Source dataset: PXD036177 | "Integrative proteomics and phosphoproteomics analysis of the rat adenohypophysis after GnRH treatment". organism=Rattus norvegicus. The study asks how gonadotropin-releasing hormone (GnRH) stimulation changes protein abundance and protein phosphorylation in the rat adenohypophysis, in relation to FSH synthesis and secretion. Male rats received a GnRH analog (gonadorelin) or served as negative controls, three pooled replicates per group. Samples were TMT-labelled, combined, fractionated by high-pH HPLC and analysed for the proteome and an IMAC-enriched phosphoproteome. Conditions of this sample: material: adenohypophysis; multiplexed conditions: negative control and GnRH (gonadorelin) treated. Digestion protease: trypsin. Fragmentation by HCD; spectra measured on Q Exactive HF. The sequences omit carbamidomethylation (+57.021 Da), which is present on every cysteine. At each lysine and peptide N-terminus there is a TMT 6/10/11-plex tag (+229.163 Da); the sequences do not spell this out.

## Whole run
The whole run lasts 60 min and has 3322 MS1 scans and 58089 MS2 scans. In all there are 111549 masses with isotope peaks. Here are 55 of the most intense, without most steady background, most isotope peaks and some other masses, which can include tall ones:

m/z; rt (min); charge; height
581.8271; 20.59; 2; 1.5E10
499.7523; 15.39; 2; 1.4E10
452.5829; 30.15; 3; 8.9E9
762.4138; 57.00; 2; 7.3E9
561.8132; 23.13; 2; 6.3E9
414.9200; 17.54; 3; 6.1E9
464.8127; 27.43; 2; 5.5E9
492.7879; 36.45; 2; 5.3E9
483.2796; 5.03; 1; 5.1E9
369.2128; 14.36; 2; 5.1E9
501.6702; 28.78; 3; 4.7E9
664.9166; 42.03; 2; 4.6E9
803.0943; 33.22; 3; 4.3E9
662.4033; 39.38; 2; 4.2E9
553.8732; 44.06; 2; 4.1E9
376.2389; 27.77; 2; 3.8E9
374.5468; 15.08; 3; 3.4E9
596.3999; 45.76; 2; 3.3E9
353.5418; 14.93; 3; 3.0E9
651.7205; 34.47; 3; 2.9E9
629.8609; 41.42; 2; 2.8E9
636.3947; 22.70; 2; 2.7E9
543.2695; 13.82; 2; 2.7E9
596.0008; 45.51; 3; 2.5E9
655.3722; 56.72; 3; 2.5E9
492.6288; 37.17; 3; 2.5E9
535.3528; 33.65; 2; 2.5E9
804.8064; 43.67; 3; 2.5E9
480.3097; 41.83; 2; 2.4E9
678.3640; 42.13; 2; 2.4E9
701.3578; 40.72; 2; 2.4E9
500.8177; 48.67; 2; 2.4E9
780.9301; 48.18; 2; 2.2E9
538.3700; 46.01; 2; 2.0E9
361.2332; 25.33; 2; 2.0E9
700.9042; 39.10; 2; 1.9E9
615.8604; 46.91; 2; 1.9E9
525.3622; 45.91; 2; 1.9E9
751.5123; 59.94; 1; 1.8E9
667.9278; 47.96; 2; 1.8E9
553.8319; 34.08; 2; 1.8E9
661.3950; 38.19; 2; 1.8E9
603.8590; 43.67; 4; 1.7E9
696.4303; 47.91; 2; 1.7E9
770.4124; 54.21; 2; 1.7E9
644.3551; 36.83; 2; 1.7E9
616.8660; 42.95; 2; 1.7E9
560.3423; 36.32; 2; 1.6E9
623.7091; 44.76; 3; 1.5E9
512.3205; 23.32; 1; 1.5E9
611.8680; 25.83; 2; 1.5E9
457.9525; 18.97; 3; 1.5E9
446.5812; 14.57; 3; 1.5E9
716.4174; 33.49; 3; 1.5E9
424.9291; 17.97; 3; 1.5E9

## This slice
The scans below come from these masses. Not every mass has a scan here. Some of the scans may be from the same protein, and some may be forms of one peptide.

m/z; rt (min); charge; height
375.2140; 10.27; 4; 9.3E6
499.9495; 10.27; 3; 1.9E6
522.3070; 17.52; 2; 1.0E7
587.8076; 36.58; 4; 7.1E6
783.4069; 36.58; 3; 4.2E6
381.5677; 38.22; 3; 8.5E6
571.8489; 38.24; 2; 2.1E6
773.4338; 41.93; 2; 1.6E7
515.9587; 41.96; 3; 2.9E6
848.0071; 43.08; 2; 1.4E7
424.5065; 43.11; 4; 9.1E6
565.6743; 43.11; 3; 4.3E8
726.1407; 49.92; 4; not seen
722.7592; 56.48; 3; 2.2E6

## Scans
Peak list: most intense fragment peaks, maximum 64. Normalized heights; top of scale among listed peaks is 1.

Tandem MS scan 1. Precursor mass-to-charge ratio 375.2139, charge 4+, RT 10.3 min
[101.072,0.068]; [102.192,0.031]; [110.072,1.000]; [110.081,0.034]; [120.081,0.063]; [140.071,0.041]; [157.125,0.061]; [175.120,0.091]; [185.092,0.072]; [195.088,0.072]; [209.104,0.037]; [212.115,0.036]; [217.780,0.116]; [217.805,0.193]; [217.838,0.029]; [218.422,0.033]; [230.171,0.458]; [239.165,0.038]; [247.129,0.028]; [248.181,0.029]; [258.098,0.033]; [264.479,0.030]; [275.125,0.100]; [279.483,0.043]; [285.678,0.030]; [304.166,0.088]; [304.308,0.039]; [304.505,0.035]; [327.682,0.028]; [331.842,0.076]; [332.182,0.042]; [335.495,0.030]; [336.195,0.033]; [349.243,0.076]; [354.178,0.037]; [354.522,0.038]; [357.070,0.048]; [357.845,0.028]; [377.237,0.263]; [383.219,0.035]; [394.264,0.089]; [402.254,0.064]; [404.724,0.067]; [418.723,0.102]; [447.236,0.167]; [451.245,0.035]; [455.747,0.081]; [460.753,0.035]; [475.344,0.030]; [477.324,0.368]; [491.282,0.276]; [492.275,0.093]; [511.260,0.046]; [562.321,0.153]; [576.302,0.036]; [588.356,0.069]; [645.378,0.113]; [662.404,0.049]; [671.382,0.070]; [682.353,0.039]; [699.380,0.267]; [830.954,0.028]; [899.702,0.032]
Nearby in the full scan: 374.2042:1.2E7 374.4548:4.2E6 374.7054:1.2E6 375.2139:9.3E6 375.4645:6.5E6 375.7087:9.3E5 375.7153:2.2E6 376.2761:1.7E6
Interpreted peaks:
- 477.324: y2
- 239.165: y2²⁺
- 662.404: y4
- 377.237: b1
- 491.282: b2
- 562.321: b3
- 699.380: b4
- 418.723: b5²⁺
- 279.483: b5³⁺
- 447.236: b6²⁺
- 511.260: b7²⁺
- 588.356: y3-NH3
- 645.378: y4-NH3
- 682.353: b4-NH3
- 349.243: a1
- 671.382: a4
- 195.088: internal-HG
- 209.104: internal-AH
- 247.129: internal-HH-CO
- 275.125: internal-HH
- 101.072: imm. Q
- 110.072: imm. H
- 120.081: imm. F
- 230.171: whole tag
Sequence: FNAHHGQTK, 99%
Protein: Diphosphomevalonate decarboxylase (Mvd, Q62967)

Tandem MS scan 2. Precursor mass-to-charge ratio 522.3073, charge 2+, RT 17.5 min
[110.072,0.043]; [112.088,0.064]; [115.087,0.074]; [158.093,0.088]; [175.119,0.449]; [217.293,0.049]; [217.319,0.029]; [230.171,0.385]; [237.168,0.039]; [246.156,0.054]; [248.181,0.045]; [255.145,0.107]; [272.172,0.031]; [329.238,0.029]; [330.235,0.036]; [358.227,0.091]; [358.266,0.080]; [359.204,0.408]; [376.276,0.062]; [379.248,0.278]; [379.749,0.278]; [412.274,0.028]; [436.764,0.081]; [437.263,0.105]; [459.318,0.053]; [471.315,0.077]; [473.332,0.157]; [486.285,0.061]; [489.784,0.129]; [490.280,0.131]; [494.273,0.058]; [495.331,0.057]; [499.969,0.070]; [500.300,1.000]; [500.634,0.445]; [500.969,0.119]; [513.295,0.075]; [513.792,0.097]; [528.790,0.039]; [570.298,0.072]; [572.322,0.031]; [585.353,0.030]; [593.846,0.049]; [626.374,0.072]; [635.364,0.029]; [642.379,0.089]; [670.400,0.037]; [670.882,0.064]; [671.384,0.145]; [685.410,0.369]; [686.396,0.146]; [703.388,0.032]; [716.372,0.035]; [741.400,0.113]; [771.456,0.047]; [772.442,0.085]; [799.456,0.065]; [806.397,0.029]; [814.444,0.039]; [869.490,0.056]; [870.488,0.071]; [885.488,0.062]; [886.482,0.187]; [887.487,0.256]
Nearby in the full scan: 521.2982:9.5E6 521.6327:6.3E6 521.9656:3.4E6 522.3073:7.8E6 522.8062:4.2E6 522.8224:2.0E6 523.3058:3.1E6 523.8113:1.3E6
Interpreted peaks:
- 175.119: y1
- 272.172: y2
- 359.204: y3
- 686.396: y6
- 358.227: b1
- 471.315: b2
- 685.410: b4
- 772.442: b5
- 869.490: b6
- 158.093: y1-NH3
- 255.145: y2-NH3
- 330.235: a1
- 513.295: precursor-H2O²⁺
- 513.792: precursor-NH3²⁺
- 112.088: imm. R-NH3
- 230.171: whole tag
Sequence: QIVDSPR, 99%
Protein: Membrane-associated guanylate kinase, WW and PDZ domain-containing protein 1 (Magi1, Q4L1J4)

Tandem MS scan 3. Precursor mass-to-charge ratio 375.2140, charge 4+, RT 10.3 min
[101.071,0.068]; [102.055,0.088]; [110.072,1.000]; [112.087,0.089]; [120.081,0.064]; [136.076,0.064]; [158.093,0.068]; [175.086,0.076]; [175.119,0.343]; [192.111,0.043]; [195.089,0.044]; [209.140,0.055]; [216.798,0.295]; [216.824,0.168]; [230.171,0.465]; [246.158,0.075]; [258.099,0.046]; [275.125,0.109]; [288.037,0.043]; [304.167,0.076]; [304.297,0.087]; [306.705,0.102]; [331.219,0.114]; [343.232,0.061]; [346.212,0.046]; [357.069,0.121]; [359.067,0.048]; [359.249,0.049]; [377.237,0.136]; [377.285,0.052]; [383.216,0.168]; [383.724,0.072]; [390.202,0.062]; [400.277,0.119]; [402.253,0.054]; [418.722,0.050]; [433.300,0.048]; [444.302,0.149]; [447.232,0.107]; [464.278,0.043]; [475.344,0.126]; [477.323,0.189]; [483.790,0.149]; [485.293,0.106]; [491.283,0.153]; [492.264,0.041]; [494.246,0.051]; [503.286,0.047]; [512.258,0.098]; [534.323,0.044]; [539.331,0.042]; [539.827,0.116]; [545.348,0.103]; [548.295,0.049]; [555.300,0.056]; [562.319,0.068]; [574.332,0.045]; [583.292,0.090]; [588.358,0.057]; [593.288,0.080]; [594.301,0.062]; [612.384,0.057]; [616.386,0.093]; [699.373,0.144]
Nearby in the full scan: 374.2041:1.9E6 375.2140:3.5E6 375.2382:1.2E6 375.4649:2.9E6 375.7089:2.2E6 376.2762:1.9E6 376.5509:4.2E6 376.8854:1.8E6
Same precursor as scan 1 and at about the same time. Shared peaks include that scan's b1, b2, b3, b4, b5²⁺, b6²⁺ and y2.
Interpreted peaks:
- 477.323: y2
- 377.237: b1
- 491.283: b2
- 562.319: b3
- 699.373: b4
- 418.722: b5²⁺
- 447.232: b6²⁺
- 359.249: y1-NH3
- 588.358: y3-NH3
- 534.323: a3
- 101.071: imm. Q
- 110.072: imm. H
- 120.081: imm. F
- 230.171: whole tag
Sequence: FNAHHGQTK, 99%
Protein: Diphosphomevalonate decarboxylase (Mvd, Q62967)

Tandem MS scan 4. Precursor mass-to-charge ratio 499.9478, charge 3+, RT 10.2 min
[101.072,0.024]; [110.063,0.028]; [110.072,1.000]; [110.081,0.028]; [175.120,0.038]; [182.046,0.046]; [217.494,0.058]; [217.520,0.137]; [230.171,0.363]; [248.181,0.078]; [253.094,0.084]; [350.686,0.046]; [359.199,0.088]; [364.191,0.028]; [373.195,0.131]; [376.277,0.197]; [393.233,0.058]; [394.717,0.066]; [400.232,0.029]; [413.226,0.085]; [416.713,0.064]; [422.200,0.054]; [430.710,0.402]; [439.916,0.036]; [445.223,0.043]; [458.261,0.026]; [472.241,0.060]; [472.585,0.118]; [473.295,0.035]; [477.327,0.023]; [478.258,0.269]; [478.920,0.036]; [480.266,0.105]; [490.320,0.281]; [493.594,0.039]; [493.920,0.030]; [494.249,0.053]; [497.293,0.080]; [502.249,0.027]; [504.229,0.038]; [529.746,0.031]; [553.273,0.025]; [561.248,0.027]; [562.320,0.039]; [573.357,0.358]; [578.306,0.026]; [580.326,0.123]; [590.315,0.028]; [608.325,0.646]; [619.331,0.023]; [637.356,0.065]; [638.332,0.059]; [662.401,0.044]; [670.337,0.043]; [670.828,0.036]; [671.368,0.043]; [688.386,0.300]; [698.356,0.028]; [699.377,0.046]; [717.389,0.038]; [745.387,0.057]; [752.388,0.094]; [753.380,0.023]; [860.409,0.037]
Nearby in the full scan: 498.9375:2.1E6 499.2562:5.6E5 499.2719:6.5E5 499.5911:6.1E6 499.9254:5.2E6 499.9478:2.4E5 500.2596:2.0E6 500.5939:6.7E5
The same neutral mass as scan 1, at another charge and at about the same time. Recurring here: scan 1's b3, b4, y2 and y4.
Interpreted peaks:
- 376.277: y1
- 477.327: y2
- 662.401: y4
- 400.232: y5²⁺
- 562.320: b3
- 699.377: b4
- 502.249: b7-H2O²⁺
- 553.273: b8-NH3²⁺
- 101.072: imm. Q
- 110.072: imm. H
- 230.171: whole tag
Sequence: FNAHHGQTK, 85%
Protein: Diphosphomevalonate decarboxylase (Mvd, Q62967)
Probable second peptide in the scan: YSQHDM(+15.99)NK [z=3] - b2 480.266, y2 490.320, b3 608.325, y3 637.356, b4 745.387, b5 860.409

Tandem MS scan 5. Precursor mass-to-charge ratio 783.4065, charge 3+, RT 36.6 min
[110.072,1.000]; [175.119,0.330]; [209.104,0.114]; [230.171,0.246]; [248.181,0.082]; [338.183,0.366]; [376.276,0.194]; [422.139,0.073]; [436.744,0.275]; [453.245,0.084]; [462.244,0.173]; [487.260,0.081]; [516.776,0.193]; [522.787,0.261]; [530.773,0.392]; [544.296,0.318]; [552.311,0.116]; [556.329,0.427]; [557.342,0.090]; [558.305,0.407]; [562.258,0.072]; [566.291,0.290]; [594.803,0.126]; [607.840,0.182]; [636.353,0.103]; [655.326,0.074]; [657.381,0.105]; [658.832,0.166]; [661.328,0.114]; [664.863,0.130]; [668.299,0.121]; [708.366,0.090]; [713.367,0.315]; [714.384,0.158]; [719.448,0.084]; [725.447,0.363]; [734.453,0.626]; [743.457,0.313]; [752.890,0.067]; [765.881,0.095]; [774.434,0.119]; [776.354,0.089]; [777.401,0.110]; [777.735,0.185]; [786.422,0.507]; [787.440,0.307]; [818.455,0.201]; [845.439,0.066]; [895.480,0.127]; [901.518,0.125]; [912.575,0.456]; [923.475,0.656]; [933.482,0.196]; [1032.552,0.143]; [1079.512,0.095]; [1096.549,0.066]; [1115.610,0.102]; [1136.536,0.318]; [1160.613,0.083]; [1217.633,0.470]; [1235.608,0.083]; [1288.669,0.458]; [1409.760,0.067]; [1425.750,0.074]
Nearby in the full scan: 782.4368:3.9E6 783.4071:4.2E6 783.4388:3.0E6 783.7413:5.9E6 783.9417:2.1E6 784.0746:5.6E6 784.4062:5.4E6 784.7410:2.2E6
Interpreted peaks:
- 175.119: y1
- 818.455: y7
- 933.482: y8
- 1032.552: y9
- 516.776: y9²⁺
- 1160.613: y10
- 1217.633: y11
- 1288.669: y12
- 713.367: y13²⁺
- 544.296: b3
- 657.381: b4
- 786.422: b5
- 923.475: b6
- 462.244: b6²⁺
- 530.773: b7²⁺
- 566.291: b8²⁺
- 594.803: b9²⁺
- 658.832: b10²⁺
- 708.366: b11²⁺
- 765.881: b12²⁺
- 895.480: a6
- 777.401: precursor-H2O³⁺
- 777.735: precursor-NH3³⁺
- 209.104: internal-HA
- 110.072: imm. H
- 230.171: whole tag
Sequence: AQDIEHHAGQVDCALSLVR, 99%
Protein: NBAS subunit of NRZ tethering complex (Nbas, F1M0U5)
Probable second peptide in the scan: RGTGGVDTAAVGGVFDVSNADR [z=3] - y5 562.258, y6 661.328, y7 776.354, y10 1079.512, b10 1115.610, y11 1136.536, y12 1235.608

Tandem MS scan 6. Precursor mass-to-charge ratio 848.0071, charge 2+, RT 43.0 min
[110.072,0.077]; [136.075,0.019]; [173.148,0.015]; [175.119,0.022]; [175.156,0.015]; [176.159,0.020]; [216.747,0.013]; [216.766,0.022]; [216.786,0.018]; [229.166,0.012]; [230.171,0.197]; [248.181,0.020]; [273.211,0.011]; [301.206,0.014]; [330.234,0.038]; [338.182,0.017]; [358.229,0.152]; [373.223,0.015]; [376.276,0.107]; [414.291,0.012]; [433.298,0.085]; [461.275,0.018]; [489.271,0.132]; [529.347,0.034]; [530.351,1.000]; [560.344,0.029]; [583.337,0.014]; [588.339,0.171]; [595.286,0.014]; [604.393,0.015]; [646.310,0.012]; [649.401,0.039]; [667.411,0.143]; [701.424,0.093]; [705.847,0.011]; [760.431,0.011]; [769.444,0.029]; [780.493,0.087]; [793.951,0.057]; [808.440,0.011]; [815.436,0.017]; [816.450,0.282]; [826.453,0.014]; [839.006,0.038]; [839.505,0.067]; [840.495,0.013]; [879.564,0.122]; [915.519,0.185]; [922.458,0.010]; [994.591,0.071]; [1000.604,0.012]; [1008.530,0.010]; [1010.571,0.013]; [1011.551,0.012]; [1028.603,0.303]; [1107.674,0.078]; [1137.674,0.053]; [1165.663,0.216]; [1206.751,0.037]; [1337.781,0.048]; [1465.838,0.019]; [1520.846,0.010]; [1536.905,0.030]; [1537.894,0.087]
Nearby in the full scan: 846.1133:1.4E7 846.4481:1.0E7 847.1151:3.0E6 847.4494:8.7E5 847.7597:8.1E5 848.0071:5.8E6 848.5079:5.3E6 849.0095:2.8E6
Interpreted peaks:
- 376.276: y1
- 433.298: y2
- 530.351: y3
- 667.411: y4
- 780.493: y5
- 879.564: y6
- 994.591: y7
- 1107.674: y8
- 1206.751: y9
- 1337.781: y10
- 358.229: b1
- 489.271: b2
- 588.339: b3
- 701.424: b4
- 816.450: b5
- 915.519: b6
- 1028.603: b7
- 1165.663: b8
- 583.337: b8²⁺
- 649.401: y4-H2O
- 330.234: a1
- 461.275: a2
- 560.344: a3
- 1000.604: a7
- 1137.674: a8
- 839.006: precursor-H2O²⁺
- 110.072: imm. H
- 230.171: whole tag
- 839.505: precursor-H2O²⁺ M+1
Sequence: QMVIDVLHPGK, 99%
Protein: Small ribosomal subunit protein eS24 (Rps24, P62850)

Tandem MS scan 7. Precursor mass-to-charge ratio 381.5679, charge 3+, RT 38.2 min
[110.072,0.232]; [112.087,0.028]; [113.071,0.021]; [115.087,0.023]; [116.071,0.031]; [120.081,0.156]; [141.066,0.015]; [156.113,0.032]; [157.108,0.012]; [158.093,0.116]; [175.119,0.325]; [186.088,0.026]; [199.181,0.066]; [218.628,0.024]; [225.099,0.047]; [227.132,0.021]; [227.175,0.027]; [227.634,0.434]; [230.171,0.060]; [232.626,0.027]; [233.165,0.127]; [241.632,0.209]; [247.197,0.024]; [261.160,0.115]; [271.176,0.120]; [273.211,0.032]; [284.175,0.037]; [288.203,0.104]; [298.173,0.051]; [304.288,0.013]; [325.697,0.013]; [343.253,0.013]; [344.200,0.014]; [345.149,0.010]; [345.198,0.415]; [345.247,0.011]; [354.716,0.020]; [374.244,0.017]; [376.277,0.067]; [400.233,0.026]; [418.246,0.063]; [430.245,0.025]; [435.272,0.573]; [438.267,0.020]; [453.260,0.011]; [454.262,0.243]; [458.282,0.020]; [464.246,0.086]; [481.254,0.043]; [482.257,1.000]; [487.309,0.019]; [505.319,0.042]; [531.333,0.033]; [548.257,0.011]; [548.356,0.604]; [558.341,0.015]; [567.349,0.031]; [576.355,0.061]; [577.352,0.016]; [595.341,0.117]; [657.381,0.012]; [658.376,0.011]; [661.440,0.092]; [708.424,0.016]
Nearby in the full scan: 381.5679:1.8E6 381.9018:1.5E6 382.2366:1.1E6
Interpreted peaks:
- 175.119: y1
- 288.203: y2
- 435.272: y3
- 548.356: y4
- 661.440: y5
- 345.198: b1
- 482.257: b2
- 241.632: b2²⁺
- 595.341: b3
- 298.173: b3²⁺
- 708.424: b4
- 354.716: b4²⁺
- 157.108: y1-H2O
- 158.093: y1-NH3
- 271.176: y2-NH3
- 418.246: y3-NH3
- 531.333: y4-NH3
- 464.246: b2-H2O
- 232.626: b2-H2O²⁺
- 454.262: a2
- 567.349: a3
- 199.181: internal-LL-CO
- 227.175: internal-LL
- 233.165: internal-LF-CO
- 261.160: internal-LF
- 374.244: internal-LLF
- 110.072: imm. H
- 112.087: imm. R-NH3
- 120.081: imm. F
- 230.171: whole tag
Sequence: DHLLFLR, 99%
Protein: NBAS subunit of NRZ tethering complex (Nbas, F1M0U5)

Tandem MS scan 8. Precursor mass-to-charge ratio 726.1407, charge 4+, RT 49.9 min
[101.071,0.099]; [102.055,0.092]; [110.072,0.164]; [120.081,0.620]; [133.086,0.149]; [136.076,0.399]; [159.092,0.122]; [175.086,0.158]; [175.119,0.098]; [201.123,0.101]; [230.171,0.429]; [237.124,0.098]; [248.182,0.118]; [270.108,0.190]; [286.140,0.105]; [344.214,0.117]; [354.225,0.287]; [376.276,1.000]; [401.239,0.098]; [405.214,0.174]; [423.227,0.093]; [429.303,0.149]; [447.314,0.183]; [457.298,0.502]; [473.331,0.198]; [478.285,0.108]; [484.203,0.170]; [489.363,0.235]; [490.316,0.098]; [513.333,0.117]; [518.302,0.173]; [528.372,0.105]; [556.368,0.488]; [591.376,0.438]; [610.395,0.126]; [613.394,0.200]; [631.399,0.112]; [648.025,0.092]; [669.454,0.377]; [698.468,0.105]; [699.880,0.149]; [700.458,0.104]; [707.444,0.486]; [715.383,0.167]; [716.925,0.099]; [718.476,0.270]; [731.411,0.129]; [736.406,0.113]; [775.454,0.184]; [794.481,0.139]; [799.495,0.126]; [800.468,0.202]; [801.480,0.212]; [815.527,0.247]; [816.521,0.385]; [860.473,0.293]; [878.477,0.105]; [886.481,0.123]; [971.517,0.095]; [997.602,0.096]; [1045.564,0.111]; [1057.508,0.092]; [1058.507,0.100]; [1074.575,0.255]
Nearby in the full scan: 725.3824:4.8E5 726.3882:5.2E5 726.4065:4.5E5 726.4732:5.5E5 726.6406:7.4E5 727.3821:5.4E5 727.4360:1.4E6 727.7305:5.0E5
Interpreted peaks:
- 376.276: y1
- 513.333: y2
- 610.395: y3
- 707.444: y4
- 354.225: y4²⁺
- 794.481: y5
- 715.383: y10²⁺
- 478.285: b2
- 591.376: b3
- 860.473: b6
- 1074.575: b8
- 270.108: internal-PGD
- 286.140: internal-LDG
- 484.203: internal-PGDVD
- 102.055: imm. E
- 110.072: imm. H
- 120.081: imm. F
- 136.076: imm. Y
- 230.171: whole tag
Sequence: FTLPGDVDLDGITYEELSPPHK, 90%
Protein: NBAS subunit of NRZ tethering complex (Nbas, F1M0U5)

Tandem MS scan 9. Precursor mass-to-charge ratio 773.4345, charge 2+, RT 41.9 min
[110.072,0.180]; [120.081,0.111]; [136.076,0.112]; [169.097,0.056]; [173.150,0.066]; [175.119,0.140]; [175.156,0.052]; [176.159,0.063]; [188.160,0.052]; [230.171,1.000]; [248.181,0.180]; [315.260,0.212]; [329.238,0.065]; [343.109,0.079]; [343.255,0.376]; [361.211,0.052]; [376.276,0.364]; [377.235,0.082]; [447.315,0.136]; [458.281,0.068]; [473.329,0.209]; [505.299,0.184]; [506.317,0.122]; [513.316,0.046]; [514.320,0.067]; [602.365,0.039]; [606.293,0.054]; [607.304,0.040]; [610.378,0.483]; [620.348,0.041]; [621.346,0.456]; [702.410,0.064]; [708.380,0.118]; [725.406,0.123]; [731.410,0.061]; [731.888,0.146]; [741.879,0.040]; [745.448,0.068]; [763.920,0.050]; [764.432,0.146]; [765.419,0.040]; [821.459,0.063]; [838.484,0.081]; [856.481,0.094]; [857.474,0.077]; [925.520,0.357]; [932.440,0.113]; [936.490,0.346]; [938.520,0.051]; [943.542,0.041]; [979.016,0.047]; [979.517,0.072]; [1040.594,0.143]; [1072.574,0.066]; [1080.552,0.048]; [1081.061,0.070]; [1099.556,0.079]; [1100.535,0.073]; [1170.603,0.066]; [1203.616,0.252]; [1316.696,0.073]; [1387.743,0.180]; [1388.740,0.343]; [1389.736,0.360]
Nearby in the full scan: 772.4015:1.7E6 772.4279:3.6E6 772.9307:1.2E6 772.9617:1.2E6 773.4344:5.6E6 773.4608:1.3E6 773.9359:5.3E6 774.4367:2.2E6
Interpreted peaks:
- 376.276: y1
- 447.315: y2
- 610.378: y3
- 725.406: y4
- 838.484: y5
- 925.520: y6
- 1203.616: y8
- 343.255: b1
- 506.317: b2
- 621.346: b3
- 708.380: b4
- 821.459: b5
- 936.490: b6
- 1099.556: b7
- 1170.603: b8
- 315.260: a1
- 764.432: precursor-H2O²⁺
- 136.076: imm. Y
- 230.171: whole tag
Sequence: IYDSLDYAK, 99%
Protein: Small ribosomal subunit protein eS24 (Rps24, P62850)

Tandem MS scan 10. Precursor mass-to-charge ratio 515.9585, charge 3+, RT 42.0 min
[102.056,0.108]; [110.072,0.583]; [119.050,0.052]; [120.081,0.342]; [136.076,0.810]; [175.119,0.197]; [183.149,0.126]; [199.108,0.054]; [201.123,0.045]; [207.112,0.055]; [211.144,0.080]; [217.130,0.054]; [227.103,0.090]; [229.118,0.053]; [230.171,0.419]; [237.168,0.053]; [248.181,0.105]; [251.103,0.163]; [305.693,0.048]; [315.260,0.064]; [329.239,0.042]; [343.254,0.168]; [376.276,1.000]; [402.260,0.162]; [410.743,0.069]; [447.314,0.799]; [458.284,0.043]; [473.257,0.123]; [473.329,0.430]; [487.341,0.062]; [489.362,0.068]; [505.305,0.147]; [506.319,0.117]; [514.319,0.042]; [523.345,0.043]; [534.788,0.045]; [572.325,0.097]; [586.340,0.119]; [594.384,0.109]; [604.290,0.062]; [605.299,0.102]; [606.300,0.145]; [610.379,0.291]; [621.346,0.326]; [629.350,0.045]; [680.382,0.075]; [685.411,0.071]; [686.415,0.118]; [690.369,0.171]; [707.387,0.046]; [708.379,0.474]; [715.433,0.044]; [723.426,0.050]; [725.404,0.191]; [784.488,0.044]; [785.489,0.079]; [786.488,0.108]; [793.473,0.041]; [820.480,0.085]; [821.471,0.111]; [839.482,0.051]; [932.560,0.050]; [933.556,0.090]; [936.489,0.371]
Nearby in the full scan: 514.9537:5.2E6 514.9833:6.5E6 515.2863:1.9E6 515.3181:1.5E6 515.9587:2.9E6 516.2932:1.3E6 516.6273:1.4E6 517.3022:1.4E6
Same neutral mass as scan 9, in a different charge state and at about the same time. Recurring here: that scan's b2, b3, b4, b6, y1, y2, y3 and y4.
Interpreted peaks:
- 376.276: y1
- 447.314: y2
- 610.379: y3
- 305.693: y3²⁺
- 725.404: y4
- 343.254: b1
- 506.319: b2
- 621.346: b3
- 708.379: b4
- 936.489: b6
- 820.480: y5-H2O
- 410.743: y5-H2O²⁺
- 690.369: b4-H2O
- 315.260: a1
- 680.382: a4
- 201.123: internal-SL
- 229.118: internal-LD
- 136.076: imm. Y
- 230.171: whole tag
Sequence: IYDSLDYAK, 99%
Protein: Small ribosomal subunit protein eS24 (Rps24, P62850)

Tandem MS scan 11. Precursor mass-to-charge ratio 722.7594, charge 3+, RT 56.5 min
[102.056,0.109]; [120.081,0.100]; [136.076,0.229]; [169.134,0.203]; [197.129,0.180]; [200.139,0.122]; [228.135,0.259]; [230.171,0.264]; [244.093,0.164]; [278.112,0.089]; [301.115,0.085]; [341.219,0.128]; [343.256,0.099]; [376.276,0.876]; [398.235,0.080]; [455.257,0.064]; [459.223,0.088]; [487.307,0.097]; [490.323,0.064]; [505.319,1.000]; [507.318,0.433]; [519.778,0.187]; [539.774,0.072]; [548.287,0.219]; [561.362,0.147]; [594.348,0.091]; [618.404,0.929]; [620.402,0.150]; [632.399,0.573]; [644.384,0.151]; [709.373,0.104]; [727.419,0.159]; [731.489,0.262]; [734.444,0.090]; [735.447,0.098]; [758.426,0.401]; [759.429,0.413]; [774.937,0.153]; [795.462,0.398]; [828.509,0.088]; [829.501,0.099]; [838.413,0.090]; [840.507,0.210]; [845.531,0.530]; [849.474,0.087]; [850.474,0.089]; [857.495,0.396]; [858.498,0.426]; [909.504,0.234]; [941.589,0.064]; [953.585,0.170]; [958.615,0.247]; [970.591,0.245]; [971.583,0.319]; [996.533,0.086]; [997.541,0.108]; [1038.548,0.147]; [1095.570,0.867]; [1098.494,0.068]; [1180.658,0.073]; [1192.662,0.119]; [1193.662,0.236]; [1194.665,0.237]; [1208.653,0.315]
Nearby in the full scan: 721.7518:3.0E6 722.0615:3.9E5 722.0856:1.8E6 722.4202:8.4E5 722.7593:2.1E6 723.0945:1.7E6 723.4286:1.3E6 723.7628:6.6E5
Interpreted peaks:
- 376.276: y1
- 505.319: y2
- 618.404: y3
- 731.489: y4
- 845.531: y5
- 958.615: y6
- 343.256: b1
- 490.323: b2
- 561.362: b3
- 632.399: b4
- 795.462: b5
- 909.504: b6
- 1038.548: b7
- 1095.570: b8
- 1208.653: b9
- 487.307: y2-H2O
- 828.509: y5-NH3
- 941.589: y6-NH3
- 759.429: y11-NH3²⁺
- 1180.658: a9
- 200.139: internal-IN-CO
- 228.135: internal-IN
- 244.093: internal-NE
- 278.112: internal-YN
- 301.115: internal-NEG
- 341.219: internal-IIN
- 102.056: imm. E
- 120.081: imm. F
- 136.076: imm. Y
- 230.171: whole tag
Sequence: LFAAYNEGIINLLEK, 99%
Protein: Phosphatidylinositol-binding clathrin assembly protein (Picalm, O55012)

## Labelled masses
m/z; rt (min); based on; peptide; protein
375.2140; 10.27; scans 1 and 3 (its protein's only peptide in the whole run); FNAHHGQTK; Mvd (rests on one peptide)
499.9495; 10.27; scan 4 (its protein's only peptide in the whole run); FNAHHGQTK; Mvd (rests on one peptide)
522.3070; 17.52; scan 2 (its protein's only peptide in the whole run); QIVDSPR; Magi1 (rests on one peptide)
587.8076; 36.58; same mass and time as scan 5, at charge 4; AQDIEHHAGQVDCALSLVR; Nbas
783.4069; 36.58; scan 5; AQDIEHHAGQVDCALSLVR; Nbas
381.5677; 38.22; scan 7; DHLLFLR; Nbas
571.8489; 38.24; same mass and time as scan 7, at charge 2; DHLLFLR; Nbas
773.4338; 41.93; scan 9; IYDSLDYAK; Rps24
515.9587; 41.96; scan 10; IYDSLDYAK; Rps24
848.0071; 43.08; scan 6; QMVIDVLHPGK; Rps24
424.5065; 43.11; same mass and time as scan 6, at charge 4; QMVIDVLHPGK; Rps24
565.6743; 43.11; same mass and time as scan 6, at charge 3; QMVIDVLHPGK; Rps24
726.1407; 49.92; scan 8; FTLPGDVDLDGITYEELSPPHK; Nbas
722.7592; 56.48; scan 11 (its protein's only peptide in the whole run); LFAAYNEGIINLLEK; Picalm (rests on one peptide)

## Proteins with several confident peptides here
- Scans 5, 7 and 8: 3 peptides of NBAS subunit of NRZ tethering complex (Nbas, F1M0U5). These scans cover residues 92-98, 661-682 and 884-902 of its 2393 residues.
- Scans 6, 9 and 10: 2 peptides of Small ribosomal subunit protein eS24 (Rps24, P62850). These scans cover residues 22-32 and 75-83 of its 133 residues.